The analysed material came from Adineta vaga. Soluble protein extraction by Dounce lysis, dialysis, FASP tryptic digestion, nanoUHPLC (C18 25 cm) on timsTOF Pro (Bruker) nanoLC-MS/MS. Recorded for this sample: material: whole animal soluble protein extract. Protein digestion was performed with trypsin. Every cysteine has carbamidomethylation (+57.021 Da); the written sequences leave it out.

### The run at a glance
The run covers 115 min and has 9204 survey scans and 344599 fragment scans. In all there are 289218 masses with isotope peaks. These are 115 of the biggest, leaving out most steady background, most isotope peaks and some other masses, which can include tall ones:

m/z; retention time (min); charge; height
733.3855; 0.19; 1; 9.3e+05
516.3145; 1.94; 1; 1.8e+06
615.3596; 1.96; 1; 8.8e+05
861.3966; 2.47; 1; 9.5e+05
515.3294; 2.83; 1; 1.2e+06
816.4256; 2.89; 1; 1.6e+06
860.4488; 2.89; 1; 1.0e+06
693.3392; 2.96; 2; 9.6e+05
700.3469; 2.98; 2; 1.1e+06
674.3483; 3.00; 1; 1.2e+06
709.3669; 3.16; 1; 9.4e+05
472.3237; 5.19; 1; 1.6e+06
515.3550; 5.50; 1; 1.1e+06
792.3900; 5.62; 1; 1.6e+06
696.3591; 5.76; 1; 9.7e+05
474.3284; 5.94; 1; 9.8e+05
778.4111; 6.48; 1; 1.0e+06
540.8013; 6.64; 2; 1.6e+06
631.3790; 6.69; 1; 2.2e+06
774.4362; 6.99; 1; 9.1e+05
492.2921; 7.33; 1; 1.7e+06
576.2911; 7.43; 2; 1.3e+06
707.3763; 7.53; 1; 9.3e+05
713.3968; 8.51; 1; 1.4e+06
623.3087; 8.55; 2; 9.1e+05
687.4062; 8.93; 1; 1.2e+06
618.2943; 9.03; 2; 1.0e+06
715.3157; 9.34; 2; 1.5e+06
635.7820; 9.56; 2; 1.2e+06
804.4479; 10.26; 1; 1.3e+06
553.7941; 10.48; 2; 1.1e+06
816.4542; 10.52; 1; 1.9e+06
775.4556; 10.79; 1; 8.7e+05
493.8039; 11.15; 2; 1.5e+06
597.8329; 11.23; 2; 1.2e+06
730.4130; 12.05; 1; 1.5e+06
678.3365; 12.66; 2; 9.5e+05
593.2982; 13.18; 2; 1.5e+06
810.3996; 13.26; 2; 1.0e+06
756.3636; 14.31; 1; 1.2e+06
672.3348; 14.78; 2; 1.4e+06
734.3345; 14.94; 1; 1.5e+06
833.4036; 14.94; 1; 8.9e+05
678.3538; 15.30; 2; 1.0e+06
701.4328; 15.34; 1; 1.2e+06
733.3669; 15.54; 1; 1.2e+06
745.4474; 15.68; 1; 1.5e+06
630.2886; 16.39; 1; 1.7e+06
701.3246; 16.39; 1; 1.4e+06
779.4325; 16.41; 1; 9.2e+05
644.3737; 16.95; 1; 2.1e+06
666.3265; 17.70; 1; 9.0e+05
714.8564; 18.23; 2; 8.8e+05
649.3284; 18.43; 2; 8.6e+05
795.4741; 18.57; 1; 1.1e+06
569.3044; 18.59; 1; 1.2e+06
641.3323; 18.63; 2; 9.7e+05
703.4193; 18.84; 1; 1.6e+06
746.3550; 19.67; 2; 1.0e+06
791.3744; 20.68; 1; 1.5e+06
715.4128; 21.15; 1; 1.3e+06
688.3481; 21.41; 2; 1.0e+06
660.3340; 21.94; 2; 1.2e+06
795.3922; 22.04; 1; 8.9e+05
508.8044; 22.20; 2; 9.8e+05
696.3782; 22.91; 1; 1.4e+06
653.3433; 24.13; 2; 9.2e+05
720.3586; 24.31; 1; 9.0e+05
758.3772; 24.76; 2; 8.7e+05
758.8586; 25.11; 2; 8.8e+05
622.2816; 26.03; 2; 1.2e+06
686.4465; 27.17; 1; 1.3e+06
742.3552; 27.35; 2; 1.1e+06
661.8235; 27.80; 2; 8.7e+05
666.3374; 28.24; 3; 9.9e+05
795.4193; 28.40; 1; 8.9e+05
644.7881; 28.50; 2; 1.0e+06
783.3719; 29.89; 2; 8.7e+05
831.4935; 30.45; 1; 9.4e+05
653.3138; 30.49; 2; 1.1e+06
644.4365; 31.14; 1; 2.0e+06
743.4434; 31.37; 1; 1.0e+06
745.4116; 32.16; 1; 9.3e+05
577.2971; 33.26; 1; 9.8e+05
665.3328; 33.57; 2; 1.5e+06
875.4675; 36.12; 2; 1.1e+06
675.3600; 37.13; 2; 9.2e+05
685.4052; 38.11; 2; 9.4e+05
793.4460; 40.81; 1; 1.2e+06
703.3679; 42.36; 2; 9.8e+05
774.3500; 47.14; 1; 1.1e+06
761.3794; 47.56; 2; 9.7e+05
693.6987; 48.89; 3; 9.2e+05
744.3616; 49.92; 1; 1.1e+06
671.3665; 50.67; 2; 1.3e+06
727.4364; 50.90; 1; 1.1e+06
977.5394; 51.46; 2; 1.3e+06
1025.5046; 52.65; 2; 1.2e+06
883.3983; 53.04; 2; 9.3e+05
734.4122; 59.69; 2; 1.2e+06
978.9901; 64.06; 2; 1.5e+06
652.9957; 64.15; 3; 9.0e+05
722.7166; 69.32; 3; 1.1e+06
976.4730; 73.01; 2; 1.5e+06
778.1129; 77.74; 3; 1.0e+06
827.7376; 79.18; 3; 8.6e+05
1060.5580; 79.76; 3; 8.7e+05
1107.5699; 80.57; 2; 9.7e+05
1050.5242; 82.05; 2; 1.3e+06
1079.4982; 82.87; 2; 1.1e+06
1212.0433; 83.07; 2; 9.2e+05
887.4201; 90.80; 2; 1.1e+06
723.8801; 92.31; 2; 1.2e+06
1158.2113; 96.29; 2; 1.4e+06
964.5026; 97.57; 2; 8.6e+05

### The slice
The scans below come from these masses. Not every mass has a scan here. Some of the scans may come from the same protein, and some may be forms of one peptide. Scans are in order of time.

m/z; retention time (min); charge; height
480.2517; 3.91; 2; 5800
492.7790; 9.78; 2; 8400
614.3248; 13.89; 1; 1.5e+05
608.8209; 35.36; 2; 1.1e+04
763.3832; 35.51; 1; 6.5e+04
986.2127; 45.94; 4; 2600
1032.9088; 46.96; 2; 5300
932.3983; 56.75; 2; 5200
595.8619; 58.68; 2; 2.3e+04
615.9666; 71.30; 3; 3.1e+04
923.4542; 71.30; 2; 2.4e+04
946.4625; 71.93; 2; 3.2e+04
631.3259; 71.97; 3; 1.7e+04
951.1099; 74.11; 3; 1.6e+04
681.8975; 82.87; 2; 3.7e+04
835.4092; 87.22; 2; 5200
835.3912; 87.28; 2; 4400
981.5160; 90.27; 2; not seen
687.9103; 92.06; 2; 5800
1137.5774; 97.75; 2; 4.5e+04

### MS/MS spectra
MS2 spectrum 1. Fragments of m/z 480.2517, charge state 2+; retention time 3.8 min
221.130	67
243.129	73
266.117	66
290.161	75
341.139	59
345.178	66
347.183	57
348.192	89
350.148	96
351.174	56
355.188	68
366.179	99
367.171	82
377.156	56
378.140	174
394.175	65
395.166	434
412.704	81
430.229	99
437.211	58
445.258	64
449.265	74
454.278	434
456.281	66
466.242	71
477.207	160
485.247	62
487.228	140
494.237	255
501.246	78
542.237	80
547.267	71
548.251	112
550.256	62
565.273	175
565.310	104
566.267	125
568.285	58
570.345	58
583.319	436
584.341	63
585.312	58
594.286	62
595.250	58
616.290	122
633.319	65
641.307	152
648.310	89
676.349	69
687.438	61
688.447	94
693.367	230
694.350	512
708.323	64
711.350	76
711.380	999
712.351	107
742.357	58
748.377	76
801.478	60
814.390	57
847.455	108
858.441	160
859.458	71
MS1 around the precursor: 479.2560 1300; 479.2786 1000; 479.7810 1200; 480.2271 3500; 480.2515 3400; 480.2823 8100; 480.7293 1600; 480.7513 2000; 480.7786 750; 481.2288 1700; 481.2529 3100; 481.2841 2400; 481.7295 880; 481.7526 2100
Annotation:
ion	m/z
y6	711.380
y6-17	694.350
y5	583.319
internal QEH	395.166
y4	454.278
internal QEHV	494.237
y6-18	693.367
y7	858.441
y5-18	565.310
internal EHV	366.179
internal FQEH	542.237
a2	221.130
b6	742.357
y6-18^2+	347.183
internal QEH-18	377.156
Rank 1: TFQEHVAK
Reliability: 95%
Source protein: Uncharacterized protein (XAT740_LOCUS60790, A0A816H6C1, Adineta ricciae)

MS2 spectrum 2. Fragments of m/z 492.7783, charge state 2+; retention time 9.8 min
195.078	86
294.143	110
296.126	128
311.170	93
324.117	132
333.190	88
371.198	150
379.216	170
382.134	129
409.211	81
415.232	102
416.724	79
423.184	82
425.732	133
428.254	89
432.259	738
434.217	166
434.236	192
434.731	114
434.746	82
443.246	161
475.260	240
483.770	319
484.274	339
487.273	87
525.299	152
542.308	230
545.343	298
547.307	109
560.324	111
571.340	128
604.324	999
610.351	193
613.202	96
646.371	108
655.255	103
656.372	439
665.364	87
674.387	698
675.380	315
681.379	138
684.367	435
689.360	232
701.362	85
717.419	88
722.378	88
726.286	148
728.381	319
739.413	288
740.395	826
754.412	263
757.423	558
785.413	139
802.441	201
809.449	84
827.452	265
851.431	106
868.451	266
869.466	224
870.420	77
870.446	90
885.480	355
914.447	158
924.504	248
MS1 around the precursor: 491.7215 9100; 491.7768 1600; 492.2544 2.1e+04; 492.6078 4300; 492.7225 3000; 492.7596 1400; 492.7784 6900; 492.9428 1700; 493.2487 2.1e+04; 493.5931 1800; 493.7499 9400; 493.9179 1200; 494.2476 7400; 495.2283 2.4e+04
Annotation: no assignments
Rank 1: none found

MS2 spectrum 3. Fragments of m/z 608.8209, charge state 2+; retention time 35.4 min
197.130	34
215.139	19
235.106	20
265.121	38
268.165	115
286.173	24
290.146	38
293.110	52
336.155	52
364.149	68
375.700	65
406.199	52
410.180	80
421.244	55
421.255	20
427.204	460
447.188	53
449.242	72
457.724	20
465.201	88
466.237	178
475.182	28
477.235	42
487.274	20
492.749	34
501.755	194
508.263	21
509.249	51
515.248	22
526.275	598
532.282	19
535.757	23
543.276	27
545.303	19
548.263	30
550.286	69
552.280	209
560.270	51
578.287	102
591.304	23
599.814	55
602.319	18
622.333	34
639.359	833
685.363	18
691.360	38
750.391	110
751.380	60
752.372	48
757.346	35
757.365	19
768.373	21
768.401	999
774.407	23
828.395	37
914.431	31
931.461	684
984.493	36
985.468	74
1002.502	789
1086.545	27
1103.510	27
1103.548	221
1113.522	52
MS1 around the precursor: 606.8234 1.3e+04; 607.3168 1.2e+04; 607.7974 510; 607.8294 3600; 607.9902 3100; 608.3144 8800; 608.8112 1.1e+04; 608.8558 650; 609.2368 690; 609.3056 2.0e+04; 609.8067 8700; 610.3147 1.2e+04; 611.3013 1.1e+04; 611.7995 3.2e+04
Annotation:
ion	m/z
y6	768.401
y5	639.359
y8	1002.502
y7	931.461
y4	526.275
y3	427.204
y9	1103.548
y9^2+	552.280
y8^2+	501.755
y7^2+	466.237
b3-18	268.165
y6-18	750.391
b5	578.287
internal TAYE	465.201
y3-17	410.180
y8-17	985.468
b4	449.242
a5	550.286
internal AYE	364.149
y6-18^2+	375.700
y6-17	751.380
a4	421.244
precursor-18^2+	599.814
internal TAY	336.155
internal YEL	406.199
y4-17	509.249
b5-18	560.270
internal AYEL	477.235
y2	290.146
b6	691.360
y8-18	984.493
y8-18^2+	492.749
y5-17	622.333
b2-18	197.130
y7-17	914.431
y9-18^2+	543.276
b3	286.173
y4-18	508.263
y7-17^2+	457.724
internal AY	235.106
b2	215.139
Rank 1: LTAYELVHDR
Reliability: 99%
Source protein: a variant or close relative of Methylthioribose-1-phosphate isomerase (EDS130_LOCUS4244, A0A813RRW7, Adineta ricciae)

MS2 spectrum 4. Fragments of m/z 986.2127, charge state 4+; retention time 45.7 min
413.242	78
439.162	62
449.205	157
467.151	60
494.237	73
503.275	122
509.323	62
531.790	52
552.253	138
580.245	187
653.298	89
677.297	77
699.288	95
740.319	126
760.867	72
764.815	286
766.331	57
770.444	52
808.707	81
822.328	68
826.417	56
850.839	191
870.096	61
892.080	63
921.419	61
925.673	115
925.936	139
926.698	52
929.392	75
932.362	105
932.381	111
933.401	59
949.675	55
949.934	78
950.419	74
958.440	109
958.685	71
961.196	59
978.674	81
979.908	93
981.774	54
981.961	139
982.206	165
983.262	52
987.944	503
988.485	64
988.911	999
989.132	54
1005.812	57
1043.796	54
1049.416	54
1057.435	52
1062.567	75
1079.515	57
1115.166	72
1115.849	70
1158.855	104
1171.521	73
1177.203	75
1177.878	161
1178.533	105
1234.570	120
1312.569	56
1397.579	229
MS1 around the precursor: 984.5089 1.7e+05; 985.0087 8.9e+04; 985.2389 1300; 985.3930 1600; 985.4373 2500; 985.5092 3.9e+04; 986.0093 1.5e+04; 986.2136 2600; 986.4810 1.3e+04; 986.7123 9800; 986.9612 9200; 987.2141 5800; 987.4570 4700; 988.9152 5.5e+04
Annotation: no assignments
Rank 1: no reliable match

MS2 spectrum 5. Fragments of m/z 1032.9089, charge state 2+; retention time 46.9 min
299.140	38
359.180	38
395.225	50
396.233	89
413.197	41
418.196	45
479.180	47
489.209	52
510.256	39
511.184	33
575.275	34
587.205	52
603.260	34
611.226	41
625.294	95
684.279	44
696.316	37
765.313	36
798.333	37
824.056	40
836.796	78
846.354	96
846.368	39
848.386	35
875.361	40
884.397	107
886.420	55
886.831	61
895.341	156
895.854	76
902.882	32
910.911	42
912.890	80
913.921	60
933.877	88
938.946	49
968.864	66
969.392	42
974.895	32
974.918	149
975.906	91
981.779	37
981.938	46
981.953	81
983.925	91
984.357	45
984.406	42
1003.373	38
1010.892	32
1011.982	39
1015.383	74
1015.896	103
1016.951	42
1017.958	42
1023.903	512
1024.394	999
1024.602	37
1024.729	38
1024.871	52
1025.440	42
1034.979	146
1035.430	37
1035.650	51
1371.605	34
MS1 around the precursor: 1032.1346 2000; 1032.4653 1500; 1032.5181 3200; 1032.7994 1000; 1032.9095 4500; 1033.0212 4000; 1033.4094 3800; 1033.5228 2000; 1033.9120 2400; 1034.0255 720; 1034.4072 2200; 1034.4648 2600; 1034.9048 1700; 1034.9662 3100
Annotation: no assignments
Rank 1: unknown

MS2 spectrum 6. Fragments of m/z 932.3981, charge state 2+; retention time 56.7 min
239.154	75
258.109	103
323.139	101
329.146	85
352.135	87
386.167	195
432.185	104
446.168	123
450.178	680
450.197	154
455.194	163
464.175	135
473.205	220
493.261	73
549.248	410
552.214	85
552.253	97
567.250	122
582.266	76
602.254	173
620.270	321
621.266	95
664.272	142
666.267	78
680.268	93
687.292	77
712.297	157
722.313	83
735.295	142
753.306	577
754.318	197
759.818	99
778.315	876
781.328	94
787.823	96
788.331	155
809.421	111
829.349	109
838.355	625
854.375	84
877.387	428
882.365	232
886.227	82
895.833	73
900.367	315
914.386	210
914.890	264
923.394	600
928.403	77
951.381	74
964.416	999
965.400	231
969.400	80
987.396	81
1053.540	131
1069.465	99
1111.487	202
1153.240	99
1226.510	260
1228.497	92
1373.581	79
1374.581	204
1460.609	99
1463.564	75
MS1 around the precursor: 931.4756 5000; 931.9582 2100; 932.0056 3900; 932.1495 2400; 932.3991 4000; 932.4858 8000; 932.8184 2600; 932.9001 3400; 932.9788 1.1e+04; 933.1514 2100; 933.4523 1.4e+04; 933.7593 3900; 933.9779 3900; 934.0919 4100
Annotation:
ion	m/z
y8	964.416
y6	778.315
y3	450.178
y15^2+	838.355
precursor-18^2+	923.394
b8	753.306
y7	877.387
y4	549.248
b7-18	620.270
b9	900.367
y10	1226.510
b9-18	882.365
b6-18	473.205
y9	1111.487
b5-18	386.167
y14^2+ isotope	788.331
y5	664.272
b8-18	735.295
y15-18^2+	829.349
y12	1460.609
y14^2+	787.823
b4-18	329.146
b10	987.396
b10-18	969.400
y11	1373.581
y11^2+	687.292
Rank 1: STTGGSFDFSVNDVCDR
Reliability: 99%
Source protein: Groucho/TLE N-terminal Q-rich domain-containing protein (EDS130_LOCUS23993, A0A814UJE0, Adineta ricciae)

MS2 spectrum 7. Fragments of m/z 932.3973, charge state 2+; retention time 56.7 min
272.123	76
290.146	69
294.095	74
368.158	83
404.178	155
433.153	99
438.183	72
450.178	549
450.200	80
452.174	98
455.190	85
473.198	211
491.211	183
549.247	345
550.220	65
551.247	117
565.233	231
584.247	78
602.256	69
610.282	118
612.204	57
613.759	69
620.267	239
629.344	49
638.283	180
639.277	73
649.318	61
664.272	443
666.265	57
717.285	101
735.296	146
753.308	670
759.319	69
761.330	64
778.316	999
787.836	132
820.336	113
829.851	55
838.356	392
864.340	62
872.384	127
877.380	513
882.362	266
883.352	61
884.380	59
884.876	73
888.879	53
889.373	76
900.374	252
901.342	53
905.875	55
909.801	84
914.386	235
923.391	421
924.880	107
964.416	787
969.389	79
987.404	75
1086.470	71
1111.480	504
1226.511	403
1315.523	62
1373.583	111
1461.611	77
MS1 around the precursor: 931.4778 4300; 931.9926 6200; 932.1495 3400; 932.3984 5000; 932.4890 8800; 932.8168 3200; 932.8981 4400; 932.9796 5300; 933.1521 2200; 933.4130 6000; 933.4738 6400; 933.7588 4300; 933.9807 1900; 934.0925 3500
The same precursor as scan 6 and at about the same time. Shared peaks include scan 6's y6, y7, y8, y9, y10, y11, y14^2+ and y15^2+.
Annotation:
ion	m/z
y6	778.316
y8	964.416
b8	753.308
y3	450.178
y7	877.380
y9	1111.480
y5	664.272
precursor-18^2+	923.391
y10	1226.511
y15^2+	838.356
y4	549.247
b9-18	882.362
b9	900.374
b7-18	620.267
b6-18	473.198
b6	491.211
b7	638.283
b5	404.178
b8-18	735.296
y14^2+	787.836
a9	872.384
a7	610.282
y11	1373.583
y3-17	433.153
b10-18	969.389
y16^2+ isotope	889.373
b3-18	272.123
b10	987.404
b11	1086.470
y2	290.146
y10^2+	613.759
y13^2+	759.319
y15-17^2+	829.851
y16^2+	888.879
Rank 1: STTGGSFDFSVNDVCDR
Reliability: 99%
Source protein: Groucho/TLE N-terminal Q-rich domain-containing protein (EDS130_LOCUS23993, A0A814UJE0, Adineta ricciae)

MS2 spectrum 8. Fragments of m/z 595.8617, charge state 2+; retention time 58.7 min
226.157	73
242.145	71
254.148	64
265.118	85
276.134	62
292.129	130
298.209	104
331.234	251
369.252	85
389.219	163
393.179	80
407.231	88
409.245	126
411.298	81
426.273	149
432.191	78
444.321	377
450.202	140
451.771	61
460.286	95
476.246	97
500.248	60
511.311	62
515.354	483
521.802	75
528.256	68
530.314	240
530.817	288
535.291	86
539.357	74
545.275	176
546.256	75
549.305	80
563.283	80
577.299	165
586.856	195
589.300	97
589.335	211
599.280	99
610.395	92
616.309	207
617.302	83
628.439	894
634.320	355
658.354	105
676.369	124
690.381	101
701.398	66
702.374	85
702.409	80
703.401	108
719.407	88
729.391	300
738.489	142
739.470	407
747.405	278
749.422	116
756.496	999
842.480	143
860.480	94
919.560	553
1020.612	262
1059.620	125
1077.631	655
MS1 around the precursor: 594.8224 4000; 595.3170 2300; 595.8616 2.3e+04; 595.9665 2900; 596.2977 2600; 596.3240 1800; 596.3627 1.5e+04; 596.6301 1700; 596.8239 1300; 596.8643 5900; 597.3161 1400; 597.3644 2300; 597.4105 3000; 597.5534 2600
Annotation:
ion	m/z
y7	756.496
y6	628.439
y10	1077.631
y8	919.560
y5	515.354
y7-17	739.470
y4	444.321
b7-18	729.391
y10-18^2+ isotope	530.817
b7	747.405
y9	1020.612
y3	331.234
y10-18^2+	530.314
precursor-18^2+	586.856
b5-18	545.275
internal QLAI	426.273
b8-18	842.480
internal GTYQ	450.202
internal YQ	292.129
y10-18	1059.620
b6	676.369
b6-18	658.354
y8^2+	460.286
b8	860.480
a7	719.407
a5	535.291
internal TY	265.118
internal AILA	369.252
internal LAIL	411.298
internal TYQ	393.179
b5	563.283
b5-17	546.256
b3-18	254.148
y8-17^2+	451.771
Rank 1: IGTYQLAILAK
Reliability: 99%
Source protein: Methylthioribose-1-phosphate isomerase (EDS130_LOCUS4244, A0A813RRW7, Adineta ricciae)

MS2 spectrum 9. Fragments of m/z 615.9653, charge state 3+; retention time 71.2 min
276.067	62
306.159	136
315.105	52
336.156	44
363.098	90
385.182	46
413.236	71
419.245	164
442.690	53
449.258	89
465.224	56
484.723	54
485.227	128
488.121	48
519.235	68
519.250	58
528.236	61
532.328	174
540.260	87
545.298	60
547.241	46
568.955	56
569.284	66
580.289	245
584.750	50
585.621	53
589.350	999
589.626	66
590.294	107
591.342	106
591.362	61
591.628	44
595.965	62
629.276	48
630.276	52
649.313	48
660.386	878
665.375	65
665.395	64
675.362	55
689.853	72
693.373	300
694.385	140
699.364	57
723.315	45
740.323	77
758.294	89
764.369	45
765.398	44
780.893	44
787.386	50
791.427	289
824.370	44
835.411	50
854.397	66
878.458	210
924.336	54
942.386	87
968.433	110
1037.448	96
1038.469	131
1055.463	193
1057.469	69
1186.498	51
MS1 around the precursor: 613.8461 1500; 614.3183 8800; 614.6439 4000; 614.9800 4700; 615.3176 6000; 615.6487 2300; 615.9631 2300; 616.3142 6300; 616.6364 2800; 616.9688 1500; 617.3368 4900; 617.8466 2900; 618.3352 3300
Annotation:
ion	m/z
y5	589.350
y6	660.386
b6	693.373
y7	791.427
b5	580.289
y8	878.458
b9	1055.463
y4	532.328
y3	419.245
y2	306.159
b8	968.433
b9-18	1037.448
internal CDS	363.098
internal PHTMIC	740.323
b9-18^2+	519.235
internal CD	276.067
b9^2+	528.236
b6-18	675.362
b8^2+	484.723
b10	1186.498
b10-18^2+	584.750
b11^2+	629.276
Rank 1: IPHTMICDSMAGLLMR
Reliability: 99%
Source protein: Methylthioribose-1-phosphate isomerase (EDS130_LOCUS4244, A0A813RRW7, Adineta ricciae)

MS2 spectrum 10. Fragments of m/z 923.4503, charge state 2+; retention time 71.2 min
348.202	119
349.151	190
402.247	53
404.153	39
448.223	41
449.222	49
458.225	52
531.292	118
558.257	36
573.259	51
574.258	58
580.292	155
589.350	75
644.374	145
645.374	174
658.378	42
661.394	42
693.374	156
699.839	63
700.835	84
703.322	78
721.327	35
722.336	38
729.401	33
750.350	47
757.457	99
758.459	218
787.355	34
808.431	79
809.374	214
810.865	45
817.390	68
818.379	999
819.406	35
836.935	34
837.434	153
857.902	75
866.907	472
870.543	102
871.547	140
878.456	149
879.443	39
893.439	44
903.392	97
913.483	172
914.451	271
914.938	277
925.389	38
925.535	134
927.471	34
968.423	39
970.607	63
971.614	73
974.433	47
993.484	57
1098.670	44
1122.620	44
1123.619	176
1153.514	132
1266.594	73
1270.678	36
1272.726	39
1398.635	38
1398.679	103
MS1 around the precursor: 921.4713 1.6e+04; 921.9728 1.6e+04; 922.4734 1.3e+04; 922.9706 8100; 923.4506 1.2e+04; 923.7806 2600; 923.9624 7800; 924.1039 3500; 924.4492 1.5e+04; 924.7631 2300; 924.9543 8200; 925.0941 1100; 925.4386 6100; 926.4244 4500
Same neutral mass as scan 9, at another charge and at about the same time. The peaks in common include scan 9's b5, b6, b8, y5 and y8.
Annotation:
ion	m/z
y14^2+	818.379
y15^2+	866.907
precursor-17^2+	914.938
precursor-18^2+	914.451
y14-18^2+	809.374
b6	693.374
b5	580.292
y8	878.456
y10	1153.514
b3	348.202
y5	589.350
y15-18^2+	857.902
y11	1266.594
y9	993.484
b8	968.423
Rank 1: IPHTMICDSMAGLLMR
Reliability: 99%
Source protein: Methylthioribose-1-phosphate isomerase (EDS130_LOCUS4244, A0A813RRW7, Adineta ricciae)

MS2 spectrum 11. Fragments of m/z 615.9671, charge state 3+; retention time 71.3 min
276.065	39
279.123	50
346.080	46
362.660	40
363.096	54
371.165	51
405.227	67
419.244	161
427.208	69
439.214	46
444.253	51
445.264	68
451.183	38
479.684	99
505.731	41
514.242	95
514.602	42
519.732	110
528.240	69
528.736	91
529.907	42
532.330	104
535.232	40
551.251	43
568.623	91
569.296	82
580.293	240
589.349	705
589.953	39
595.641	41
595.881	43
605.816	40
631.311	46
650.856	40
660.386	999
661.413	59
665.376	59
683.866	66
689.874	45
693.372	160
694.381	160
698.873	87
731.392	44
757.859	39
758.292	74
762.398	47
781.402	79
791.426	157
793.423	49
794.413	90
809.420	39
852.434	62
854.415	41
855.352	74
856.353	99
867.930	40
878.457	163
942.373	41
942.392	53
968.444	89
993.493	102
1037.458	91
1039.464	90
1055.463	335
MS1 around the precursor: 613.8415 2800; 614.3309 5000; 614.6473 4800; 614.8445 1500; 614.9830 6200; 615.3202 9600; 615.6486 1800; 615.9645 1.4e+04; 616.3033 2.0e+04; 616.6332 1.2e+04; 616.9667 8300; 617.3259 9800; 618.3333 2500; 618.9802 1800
The same precursor as scan 9 and at about the same time. Shared peaks include that scan's b9, b9^2+, y3, y4, y5, y6, y7 and y8.
Annotation:
ion	m/z
y6	660.386
y5	589.349
b9	1055.463
b5	580.293
y8	878.457
y3	419.244
b6	693.372
y7	791.426
y4	532.330
y9	993.493
b9-18	1037.458
b8	968.444
b9^2+	528.240
b7^2+	427.208
internal CDS	363.096
internal CD	276.065
Rank 1: IPHTMICDSMAGLLMR
Reliability: 99%
Source protein: Methylthioribose-1-phosphate isomerase (EDS130_LOCUS4244, A0A813RRW7, Adineta ricciae)

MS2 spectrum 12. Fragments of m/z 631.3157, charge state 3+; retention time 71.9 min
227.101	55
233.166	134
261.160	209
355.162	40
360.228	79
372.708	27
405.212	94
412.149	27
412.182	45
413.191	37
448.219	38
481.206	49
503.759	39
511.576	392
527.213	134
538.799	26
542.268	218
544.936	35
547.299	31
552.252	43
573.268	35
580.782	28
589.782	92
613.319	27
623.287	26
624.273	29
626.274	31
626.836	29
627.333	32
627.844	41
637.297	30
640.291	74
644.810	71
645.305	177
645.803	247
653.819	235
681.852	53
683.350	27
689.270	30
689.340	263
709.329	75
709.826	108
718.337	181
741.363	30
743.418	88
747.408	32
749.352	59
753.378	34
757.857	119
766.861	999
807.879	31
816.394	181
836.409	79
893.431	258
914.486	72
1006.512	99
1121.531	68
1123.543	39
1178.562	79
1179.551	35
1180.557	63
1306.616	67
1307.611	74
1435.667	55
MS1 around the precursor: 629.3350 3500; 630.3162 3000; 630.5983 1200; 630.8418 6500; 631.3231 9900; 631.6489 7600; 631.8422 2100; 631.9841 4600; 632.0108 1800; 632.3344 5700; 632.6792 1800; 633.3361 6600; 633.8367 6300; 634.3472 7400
Annotation:
ion	m/z
y13^2+	766.861
y13^3+	511.576
y5	689.340
y7	893.431
y11-17^2+ isotope	645.803
y11^2+	653.819
y4	542.268
b2	261.160
y12^2+	718.337
y14^2+	816.394
y11-17^2+	645.305
a2	233.166
internal PEQGD	527.213
y13-18^2+	757.857
y12-17^2+	709.826
y8	1006.512
y3	405.212
y10^2+	589.782
b3	360.228
y10	1178.562
y6	836.409
y12-18^2+	709.329
internal PEQGDL	640.291
y11 isotope	1307.611
y11-18^2+	644.810
y9	1121.531
y11	1306.616
y12	1435.667
internal PE	227.101
internal PEQG	412.182
internal PEQ	355.162
y8^2+	503.759
y14-17^2+	807.879
y10-18^2+	580.782
Rank 1: FIVPEQGDLGFFHTER
Reliability: 99%
Source protein: Carboxypeptidase (EDS130_LOCUS41902, A0A813YDE1, Adineta ricciae)

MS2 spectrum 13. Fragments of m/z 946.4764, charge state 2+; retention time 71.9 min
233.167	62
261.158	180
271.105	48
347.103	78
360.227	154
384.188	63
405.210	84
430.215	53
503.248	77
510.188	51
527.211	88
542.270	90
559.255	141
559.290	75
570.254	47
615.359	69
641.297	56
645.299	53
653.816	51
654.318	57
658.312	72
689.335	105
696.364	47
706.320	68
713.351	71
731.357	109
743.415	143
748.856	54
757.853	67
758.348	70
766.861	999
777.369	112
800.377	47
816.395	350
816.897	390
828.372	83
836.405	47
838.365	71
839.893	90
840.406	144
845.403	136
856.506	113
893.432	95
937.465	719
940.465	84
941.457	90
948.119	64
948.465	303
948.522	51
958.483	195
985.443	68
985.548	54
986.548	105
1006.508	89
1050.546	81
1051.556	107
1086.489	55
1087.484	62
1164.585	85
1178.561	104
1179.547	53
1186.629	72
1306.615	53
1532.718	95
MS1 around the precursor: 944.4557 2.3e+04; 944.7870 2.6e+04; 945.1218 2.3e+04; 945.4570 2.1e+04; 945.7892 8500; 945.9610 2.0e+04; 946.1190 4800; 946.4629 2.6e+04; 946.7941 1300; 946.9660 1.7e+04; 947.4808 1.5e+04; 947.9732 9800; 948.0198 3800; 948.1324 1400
The same neutral mass as scan 12, in a different charge state and at about the same time. Recurring here: that scan's y6, y7, y8, y10, y11, y11^2+, y13^2+ and y14^2+.
Annotation:
ion	m/z
y13^2+	766.861
precursor-18^2+	937.465
y14^2+ isotope	816.897
y14^2+	816.395
b2	261.158
b3	360.227
y5	689.335
y10	1178.561
y7	893.432
y13	1532.718
y4	542.270
y8	1006.508
internal PEQGD	527.211
y3	405.210
y13-17^2+	758.348
y13-18^2+	757.853
a2	233.167
y11^2+ isotope	654.318
y11	1306.615
y11-17^2+	645.299
y11^2+	653.816
b6-18	696.364
y6	836.405
Rank 1: FIVPEQGDLGFFHTER
Reliability: 99%
Source protein: Carboxypeptidase (EDS130_LOCUS41902, A0A813YDE1, Adineta ricciae)

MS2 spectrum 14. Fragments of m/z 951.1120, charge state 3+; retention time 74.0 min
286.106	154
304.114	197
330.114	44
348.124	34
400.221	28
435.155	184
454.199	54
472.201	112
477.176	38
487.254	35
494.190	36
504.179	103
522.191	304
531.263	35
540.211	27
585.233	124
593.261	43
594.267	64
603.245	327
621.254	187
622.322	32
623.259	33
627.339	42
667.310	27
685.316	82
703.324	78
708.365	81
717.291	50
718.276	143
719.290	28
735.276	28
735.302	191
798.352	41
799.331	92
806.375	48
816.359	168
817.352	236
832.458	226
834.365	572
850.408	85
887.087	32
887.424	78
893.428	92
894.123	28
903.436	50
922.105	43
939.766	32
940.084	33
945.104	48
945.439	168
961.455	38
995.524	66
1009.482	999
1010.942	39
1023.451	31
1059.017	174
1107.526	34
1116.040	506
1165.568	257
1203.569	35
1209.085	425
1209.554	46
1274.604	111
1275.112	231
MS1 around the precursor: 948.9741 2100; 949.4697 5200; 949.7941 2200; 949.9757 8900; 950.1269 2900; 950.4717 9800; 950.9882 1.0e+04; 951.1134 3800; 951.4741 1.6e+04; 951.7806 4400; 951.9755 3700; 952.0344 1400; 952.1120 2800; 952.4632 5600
Annotation:
ion	m/z
y17^2+	1009.482
b8	834.365
y19^2+	1116.040
y21^2+	1209.085
b6-18	603.245
b5	522.191
y20^2+	1165.568
b8-17	817.352
y22^2+ isotope	1275.112
b3	304.114
b7	735.302
b6	621.254
b4	435.155
y18^2+	1059.017
b8-18	816.359
precursor-17^3+	945.439
b3-18	286.106
b7-17	718.276
y22^2+	1274.604
b5-18	504.179
y14-17^2+	850.408
y11^2+	708.365
y15^2+	887.424
y8	995.524
b7-18	717.291
precursor-18^3+	945.104
a8	806.375
internal SEM-18	330.114
a6	593.261
y24^3+	922.105
a5	494.190
y9-17	1107.526
internal SEM	348.124
internal SVNV	400.221
Rank 1: SSEMSVNVPFGDGEYKEHPIPEQFK
Reliability: 40%
Not ruled out: other, 60%

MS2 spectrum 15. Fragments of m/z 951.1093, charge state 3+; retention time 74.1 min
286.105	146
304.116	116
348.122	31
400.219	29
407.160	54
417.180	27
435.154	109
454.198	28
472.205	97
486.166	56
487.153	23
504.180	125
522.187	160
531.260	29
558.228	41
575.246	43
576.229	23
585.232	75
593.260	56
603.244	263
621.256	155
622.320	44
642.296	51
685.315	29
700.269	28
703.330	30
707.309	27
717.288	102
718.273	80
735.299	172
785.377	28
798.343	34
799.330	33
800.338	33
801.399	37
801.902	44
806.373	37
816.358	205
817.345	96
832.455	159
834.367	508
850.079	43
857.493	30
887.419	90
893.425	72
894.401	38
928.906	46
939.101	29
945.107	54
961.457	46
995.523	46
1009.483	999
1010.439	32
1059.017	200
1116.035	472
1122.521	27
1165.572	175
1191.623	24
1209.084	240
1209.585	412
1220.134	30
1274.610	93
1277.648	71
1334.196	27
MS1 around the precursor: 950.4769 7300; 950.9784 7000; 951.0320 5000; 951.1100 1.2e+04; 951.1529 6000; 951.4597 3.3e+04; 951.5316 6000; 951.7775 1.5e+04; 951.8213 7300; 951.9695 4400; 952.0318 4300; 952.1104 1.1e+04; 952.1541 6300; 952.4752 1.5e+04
Annotation:
ion	m/z
y17^2+	1009.483
b8	834.367
y19^2+	1116.035
y21^2+ isotope	1209.585
b6-18	603.244
y21^2+	1209.084
b8-18	816.358
y18^2+	1059.017
y20^2+	1165.572
b7	735.299
b5	522.187
b6	621.256
b3-18	286.105
b5-18	504.180
b3	304.116
b4	435.154
b7-18	717.288
b8-17	817.345
y22^2+	1274.610
y15^2+	887.419
b7-17	718.273
a6	593.260
a4	407.160
precursor-18^3+	945.107
y8	995.523
b17^2+	928.906
y13^2+ isotope	801.902
y22^3+	850.079
y13^2+	801.399
a8	806.373
internal SEM	348.122
internal SVNV	400.219
Rank 1: SSEMSVNVPFGDGEYKEHPIPEQFK
Reliability: 40%
Not ruled out: other, 60%

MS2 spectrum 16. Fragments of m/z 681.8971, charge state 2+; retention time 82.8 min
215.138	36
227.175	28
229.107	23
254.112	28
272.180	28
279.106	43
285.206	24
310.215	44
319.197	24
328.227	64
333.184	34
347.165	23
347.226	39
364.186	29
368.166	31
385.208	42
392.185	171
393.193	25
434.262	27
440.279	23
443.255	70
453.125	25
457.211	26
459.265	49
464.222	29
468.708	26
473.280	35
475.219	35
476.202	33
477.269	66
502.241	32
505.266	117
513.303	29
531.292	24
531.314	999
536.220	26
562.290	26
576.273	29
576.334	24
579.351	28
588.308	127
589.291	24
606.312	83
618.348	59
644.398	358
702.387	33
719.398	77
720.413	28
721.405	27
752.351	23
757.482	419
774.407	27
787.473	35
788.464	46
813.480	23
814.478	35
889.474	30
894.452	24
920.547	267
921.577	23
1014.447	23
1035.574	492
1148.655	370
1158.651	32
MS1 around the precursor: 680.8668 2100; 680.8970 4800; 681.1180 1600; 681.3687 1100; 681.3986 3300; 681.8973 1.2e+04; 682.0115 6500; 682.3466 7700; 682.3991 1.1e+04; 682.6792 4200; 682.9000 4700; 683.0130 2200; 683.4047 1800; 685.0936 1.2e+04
Annotation:
ion	m/z
y5	531.314
y9	1035.574
y7	757.482
y10	1148.655
y6	644.398
y8	920.547
internal IDY	392.185
b5-18	588.308
internal IIDY	505.266
b5	606.312
b6	719.398
b4	443.255
b3	328.227
b3-18	310.215
internal P(+15.99)LSA	385.208
b2	215.138
b7-18	814.478
y5-18	513.303
internal II	227.175
Rank 1: TIIDYLIP(+15.99)LSAK
Reliability: 45%
Not ruled out: other, 55%
Source protein: Methylthioribose-1-phosphate isomerase (EDS130_LOCUS4244, A0A813RRW7, Adineta ricciae), if the peptide is right

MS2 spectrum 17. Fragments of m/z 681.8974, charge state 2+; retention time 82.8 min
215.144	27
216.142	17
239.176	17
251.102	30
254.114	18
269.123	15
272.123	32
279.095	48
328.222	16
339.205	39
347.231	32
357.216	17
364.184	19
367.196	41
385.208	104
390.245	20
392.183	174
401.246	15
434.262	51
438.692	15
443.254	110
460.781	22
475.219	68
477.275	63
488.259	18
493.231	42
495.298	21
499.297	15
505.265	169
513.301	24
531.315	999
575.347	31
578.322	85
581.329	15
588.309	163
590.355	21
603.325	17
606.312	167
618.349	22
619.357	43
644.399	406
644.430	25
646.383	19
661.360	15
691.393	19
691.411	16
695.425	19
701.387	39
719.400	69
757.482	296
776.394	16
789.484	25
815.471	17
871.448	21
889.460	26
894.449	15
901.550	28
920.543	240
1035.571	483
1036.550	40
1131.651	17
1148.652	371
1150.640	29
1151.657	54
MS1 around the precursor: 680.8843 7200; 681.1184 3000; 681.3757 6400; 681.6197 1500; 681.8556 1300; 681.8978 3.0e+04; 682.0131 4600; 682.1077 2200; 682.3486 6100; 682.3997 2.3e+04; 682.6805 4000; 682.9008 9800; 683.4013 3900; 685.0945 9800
Annotation:
ion	m/z
y5	531.315
y9	1035.571
y6	644.399
y10	1148.652
y7	757.482
y8	920.543
internal IDY	392.183
internal IIDY	505.265
b5	606.312
b5-18	588.309
b4	443.254
internal P(+15.99)LSA	385.208
a5	578.322
b6	719.400
internal DY	279.095
b6-18	701.387
internal DY-28	251.102
y5-18	513.301
y8^2+	460.781
y10-17	1131.651
b3	328.222
y4-17	401.246
Rank 1: TIIDYLIP(+15.99)LSAK
Reliability: 40%
Not ruled out: other, 60%
Source protein: Methylthioribose-1-phosphate isomerase (EDS130_LOCUS4244, A0A813RRW7, Adineta ricciae), if the peptide is right

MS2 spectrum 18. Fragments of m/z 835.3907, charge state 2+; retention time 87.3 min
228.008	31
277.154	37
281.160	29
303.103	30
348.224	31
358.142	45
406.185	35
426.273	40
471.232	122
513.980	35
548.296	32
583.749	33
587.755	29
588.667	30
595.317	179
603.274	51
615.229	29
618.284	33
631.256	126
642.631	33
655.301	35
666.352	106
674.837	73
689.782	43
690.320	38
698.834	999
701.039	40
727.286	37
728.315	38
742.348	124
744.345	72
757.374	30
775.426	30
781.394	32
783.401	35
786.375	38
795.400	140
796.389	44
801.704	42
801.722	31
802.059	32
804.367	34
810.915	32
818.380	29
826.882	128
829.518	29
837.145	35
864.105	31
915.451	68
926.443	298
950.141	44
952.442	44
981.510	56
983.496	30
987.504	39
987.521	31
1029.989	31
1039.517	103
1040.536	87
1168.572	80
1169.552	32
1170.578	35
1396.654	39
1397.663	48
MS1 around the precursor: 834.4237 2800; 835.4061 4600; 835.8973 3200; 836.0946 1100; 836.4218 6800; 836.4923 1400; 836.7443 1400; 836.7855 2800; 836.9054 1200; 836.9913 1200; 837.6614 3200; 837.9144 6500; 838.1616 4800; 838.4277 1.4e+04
Annotation:
ion	m/z
y12^2+	698.834
y8	926.443
y5	595.317
y7	795.400
precursor-17^2+	826.882
b5	631.256
y13^2+	742.348
y6	666.352
y9	1039.517
y10	1168.572
b6	744.345
y12 isotope	1397.663
internal PME	358.142
y12	1396.654
y12-17^2+	690.320
Rank 1: WSPMEIMEAYSVAR
Reliability: 99%
Source protein: Voltage-gated potassium channel subunit beta-1 (XAT740_LOCUS12421, A0A814FR82, Adineta ricciae)

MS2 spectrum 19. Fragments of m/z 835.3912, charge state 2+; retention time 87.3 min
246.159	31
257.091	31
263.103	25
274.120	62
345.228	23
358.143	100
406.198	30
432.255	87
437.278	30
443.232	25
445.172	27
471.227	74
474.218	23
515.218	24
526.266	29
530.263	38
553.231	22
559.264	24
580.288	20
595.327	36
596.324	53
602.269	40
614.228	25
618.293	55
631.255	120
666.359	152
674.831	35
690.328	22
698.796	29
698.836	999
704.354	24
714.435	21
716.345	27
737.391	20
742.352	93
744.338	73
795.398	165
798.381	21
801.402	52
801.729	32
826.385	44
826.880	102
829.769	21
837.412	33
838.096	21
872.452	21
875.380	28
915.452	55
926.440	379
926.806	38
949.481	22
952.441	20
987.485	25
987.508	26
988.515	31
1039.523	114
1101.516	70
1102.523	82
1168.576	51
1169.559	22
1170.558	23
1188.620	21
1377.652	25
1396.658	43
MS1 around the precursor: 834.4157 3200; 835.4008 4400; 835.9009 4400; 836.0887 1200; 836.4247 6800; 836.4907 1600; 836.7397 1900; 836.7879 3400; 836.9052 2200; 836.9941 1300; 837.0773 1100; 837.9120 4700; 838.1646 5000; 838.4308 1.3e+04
The same precursor as scan 18 and at about the same time. Recurring here: that scan's y6, y7, y8, y9, y10, y12, y12^2+ and y13^2+.
Annotation:
ion	m/z
y12^2+	698.836
y8	926.440
y7	795.398
y6	666.359
b5	631.255
y9	1039.523
precursor-17^2+	826.880
internal PME	358.143
y13^2+	742.352
y4	432.255
internal PMEI	471.227
b6	744.338
b2	274.120
y10	1168.576
precursor-18^2+	826.385
y12	1396.658
internal PMEIM	602.269
y5	595.327
y2	246.159
b7	875.380
a6	716.345
y3	345.228
y12-17^2+	690.328
Rank 1: WSPMEIMEAYSVAR
Reliability: 99%
Source protein: Voltage-gated potassium channel subunit beta-1 (XAT740_LOCUS12421, A0A814FR82, Adineta ricciae)

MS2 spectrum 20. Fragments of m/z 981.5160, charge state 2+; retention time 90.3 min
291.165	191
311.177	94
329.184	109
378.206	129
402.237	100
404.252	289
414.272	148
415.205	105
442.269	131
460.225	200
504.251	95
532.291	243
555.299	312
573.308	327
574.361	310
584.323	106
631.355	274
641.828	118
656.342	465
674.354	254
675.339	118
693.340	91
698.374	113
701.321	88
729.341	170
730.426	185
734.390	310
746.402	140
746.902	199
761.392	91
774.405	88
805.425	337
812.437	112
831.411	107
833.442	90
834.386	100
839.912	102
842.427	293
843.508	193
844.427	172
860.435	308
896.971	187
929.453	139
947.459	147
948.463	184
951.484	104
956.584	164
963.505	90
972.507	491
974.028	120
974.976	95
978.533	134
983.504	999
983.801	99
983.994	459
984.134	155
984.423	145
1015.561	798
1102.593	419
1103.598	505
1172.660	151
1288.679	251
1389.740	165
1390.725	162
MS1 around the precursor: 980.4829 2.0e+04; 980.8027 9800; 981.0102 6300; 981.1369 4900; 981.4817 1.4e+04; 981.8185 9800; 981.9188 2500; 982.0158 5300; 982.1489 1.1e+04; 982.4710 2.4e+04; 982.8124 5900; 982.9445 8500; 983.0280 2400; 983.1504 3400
Annotation:
ion	m/z
y10	1015.561
y11 isotope	1103.598
precursor-18^2+	972.507
b7-18	656.342
y11	1102.593
y8	805.425
b6	573.308
b6-18	555.299
y7	734.390
y6	574.361
b8	860.435
b8-18	842.427
y4	404.252
b7	674.354
y12	1288.679
y3	291.165
y13	1389.740
a5	414.272
b9	947.459
b9-18	929.453
b5	442.269
internal GIGT	329.184
y16-17^2+	831.411
y16^2+	839.912
Rank 1: IGIGTMTWSPLACGLLSGK
Reliability: 99%
Source protein: Voltage-gated potassium channel subunit beta-1 (XAT740_LOCUS12421, A0A814FR82, Adineta ricciae)

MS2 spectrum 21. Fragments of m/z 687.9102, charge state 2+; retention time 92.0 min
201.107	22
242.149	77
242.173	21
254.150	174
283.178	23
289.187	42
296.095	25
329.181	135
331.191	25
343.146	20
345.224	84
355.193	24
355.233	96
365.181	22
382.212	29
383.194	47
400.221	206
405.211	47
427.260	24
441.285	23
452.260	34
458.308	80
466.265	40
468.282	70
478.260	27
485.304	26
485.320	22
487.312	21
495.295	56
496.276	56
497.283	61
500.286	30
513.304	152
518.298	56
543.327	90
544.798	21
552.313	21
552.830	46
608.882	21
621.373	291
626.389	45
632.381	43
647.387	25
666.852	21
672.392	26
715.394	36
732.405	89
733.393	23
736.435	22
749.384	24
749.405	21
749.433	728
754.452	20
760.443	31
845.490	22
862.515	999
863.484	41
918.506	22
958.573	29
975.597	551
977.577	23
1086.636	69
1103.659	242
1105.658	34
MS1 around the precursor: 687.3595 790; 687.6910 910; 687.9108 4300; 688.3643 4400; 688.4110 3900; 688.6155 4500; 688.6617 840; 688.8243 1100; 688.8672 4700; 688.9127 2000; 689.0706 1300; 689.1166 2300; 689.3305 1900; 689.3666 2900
Annotation:
ion	m/z
y7	862.515
y6	749.433
y8	975.597
y5	621.373
y9	1103.659
b4	400.221
b3-18	254.150
b5	513.304
internal SLQ	329.181
internal LQI	355.233
y6-17	732.405
y3	345.224
y4	458.308
internal LQ	242.149
y9-17	1086.636
b5-18	495.295
internal ILQY	518.298
b5-17	496.276
b4-17	383.194
internal LQY	405.211
b6	626.389
b4-18	382.212
y8-17	958.573
y4-17	441.285
y7-17	845.490
b7-18	736.435
y10^2+	608.882
b7	754.452
Rank 1: ASLQILQYLLGR
Reliability: 99%
Source protein: Carboxypeptidase (EDS130_LOCUS41902, A0A813YDE1, Adineta ricciae)

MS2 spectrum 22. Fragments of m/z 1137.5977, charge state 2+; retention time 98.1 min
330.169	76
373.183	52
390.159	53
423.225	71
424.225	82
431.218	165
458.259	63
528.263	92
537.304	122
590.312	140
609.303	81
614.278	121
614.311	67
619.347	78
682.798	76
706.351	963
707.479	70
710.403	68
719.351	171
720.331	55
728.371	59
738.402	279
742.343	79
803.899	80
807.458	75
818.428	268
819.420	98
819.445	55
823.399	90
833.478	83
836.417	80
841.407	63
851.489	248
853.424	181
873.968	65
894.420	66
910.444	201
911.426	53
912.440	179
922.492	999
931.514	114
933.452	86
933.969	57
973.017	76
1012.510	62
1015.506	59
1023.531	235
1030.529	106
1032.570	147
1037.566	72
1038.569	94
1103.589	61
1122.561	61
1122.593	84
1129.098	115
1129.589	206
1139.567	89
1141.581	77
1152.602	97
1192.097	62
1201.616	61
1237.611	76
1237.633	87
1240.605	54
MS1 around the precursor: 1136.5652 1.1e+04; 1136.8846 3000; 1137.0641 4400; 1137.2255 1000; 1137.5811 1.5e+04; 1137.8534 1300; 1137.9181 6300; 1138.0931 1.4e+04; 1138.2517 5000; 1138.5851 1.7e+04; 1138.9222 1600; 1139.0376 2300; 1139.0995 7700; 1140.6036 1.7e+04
Annotation:
ion	m/z
y17^2+	922.492
y7	706.351
b7	738.402
b8	851.489
y10	1023.531
y9	910.444
y8	853.424
b4	431.218
precursor-17^2+	1129.098
y19^2+	1030.529
b10	1152.602
b5	528.263
y11	1122.593
b8-18	833.478
y6	609.303
y12	1237.611
b3	330.169
y18^2+	973.017
b9	1037.566
y16^2+	873.968
Rank 1: ITDTPPILWDVLGFPGSFGNK
Reliability: 99%
Source protein: Carboxypeptidase (EDS130_LOCUS41902, A0A813YDE1, Adineta ricciae)

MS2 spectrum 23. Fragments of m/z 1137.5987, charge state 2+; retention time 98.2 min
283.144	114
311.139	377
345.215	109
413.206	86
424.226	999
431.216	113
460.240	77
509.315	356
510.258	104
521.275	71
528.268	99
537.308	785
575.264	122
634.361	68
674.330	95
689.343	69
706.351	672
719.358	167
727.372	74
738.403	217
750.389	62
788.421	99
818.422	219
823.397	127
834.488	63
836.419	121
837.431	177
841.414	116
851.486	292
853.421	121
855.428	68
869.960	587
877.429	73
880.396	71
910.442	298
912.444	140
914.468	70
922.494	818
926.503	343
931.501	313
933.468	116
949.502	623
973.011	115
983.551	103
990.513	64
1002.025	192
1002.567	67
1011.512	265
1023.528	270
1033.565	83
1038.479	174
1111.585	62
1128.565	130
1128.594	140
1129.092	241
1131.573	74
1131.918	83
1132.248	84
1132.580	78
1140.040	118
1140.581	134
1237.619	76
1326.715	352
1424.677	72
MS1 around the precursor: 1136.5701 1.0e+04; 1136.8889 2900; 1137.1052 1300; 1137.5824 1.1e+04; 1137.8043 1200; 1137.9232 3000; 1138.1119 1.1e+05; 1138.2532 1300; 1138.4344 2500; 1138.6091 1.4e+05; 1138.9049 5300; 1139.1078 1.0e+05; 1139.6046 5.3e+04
Same precursor as scan 22 and at about the same time. Shared peaks include scan 22's b8, y7, y8, y9, y10, y12, y17^2+ and y18^2+.
Annotation:
ion	m/z
y17^2+	922.494
y7	706.351
y9	910.442
b8	851.486
y10	1023.528
precursor-17^2+	1129.092
b7	738.403
precursor-18^2+	1128.594
y8	853.421
y18^2+	973.011
b4	431.216
b5-18	510.258
b5	528.268
b4-18	413.206
y12	1237.619
Rank 1: ITDTPPILWDVLGFPGSFGNK
Reliability: 99%
Source protein: Carboxypeptidase (EDS130_LOCUS41902, A0A813YDE1, Adineta ricciae)
Likely co-fragmented peptide: YFILPDSLPLDTLLVDDTPK (2+), giving b2 311.139, y3 345.215, b3 424.226, y4 460.240, b4 537.308, y5 575.264, b5 634.361, b7 836.419, b8 949.502, y12 1326.715

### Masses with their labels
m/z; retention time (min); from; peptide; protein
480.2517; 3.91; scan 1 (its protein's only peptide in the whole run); TFQEHVAK; Uncharacterized protein (A0A816H6C1) (rests on one peptide)
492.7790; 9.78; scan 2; unknown; -
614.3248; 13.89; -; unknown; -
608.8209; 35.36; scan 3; LTAYELVHDR; a variant or close relative of Methylthioribose-1-phosphate isomerase (A0A813RRW7)
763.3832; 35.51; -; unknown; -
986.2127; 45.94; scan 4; unknown; -
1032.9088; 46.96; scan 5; unknown; -
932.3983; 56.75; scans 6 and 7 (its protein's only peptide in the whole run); STTGGSFDFSVNDVCDR; Groucho/TLE N-terminal Q-rich domain-containing protein (A0A814UJE0) (rests on one peptide)
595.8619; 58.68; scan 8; IGTYQLAILAK; Methylthioribose-1-phosphate isomerase (A0A813RRW7)
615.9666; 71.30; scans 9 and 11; IPHTMICDSMAGLLMR; Methylthioribose-1-phosphate isomerase (A0A813RRW7)
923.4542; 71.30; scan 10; IPHTMICDSMAGLLMR; Methylthioribose-1-phosphate isomerase (A0A813RRW7)
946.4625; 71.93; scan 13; FIVPEQGDLGFFHTER; Carboxypeptidase (A0A813YDE1)
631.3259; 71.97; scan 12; FIVPEQGDLGFFHTER; Carboxypeptidase (A0A813YDE1)
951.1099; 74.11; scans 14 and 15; SSEMSVNVPFGDGEYKEHPIPEQFK (only a guess); -
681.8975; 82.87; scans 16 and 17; TIIDYLIP(+15.99)LSAK (only a guess); Methylthioribose-1-phosphate isomerase (A0A813RRW7), if the peptide is right
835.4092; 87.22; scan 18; WSPMEIMEAYSVAR; Voltage-gated potassium channel subunit beta-1 (A0A814FR82)
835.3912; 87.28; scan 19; WSPMEIMEAYSVAR; Voltage-gated potassium channel subunit beta-1 (A0A814FR82)
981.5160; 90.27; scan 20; IGIGTMTWSPLACGLLSGK; Voltage-gated potassium channel subunit beta-1 (A0A814FR82)
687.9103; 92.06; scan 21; ASLQILQYLLGR; Carboxypeptidase (A0A813YDE1)
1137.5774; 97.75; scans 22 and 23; ITDTPPILWDVLGFPGSFGNK; Carboxypeptidase (A0A813YDE1)

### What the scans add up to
- Scans 3, 8, 9, 10 and 11: 3 peptides of Methylthioribose-1-phosphate isomerase (EDS130_LOCUS4244, A0A813RRW7, Adineta ricciae) or of its close relatives. Scans 16 and 17 may belong here too.
- Scans 12, 13, 21, 22 and 23: 3 peptides of Carboxypeptidase (EDS130_LOCUS41902, A0A813YDE1, Adineta ricciae). These scans cover residues 337-357, 452-467 and 488-499 of its 503 residues.
- Scans 18, 19 and 20: 2 peptides of Voltage-gated potassium channel subunit beta-1 (XAT740_LOCUS12421, A0A814FR82, Adineta ricciae). These scans cover residues 344-357 and 390-408 of its 536 residues.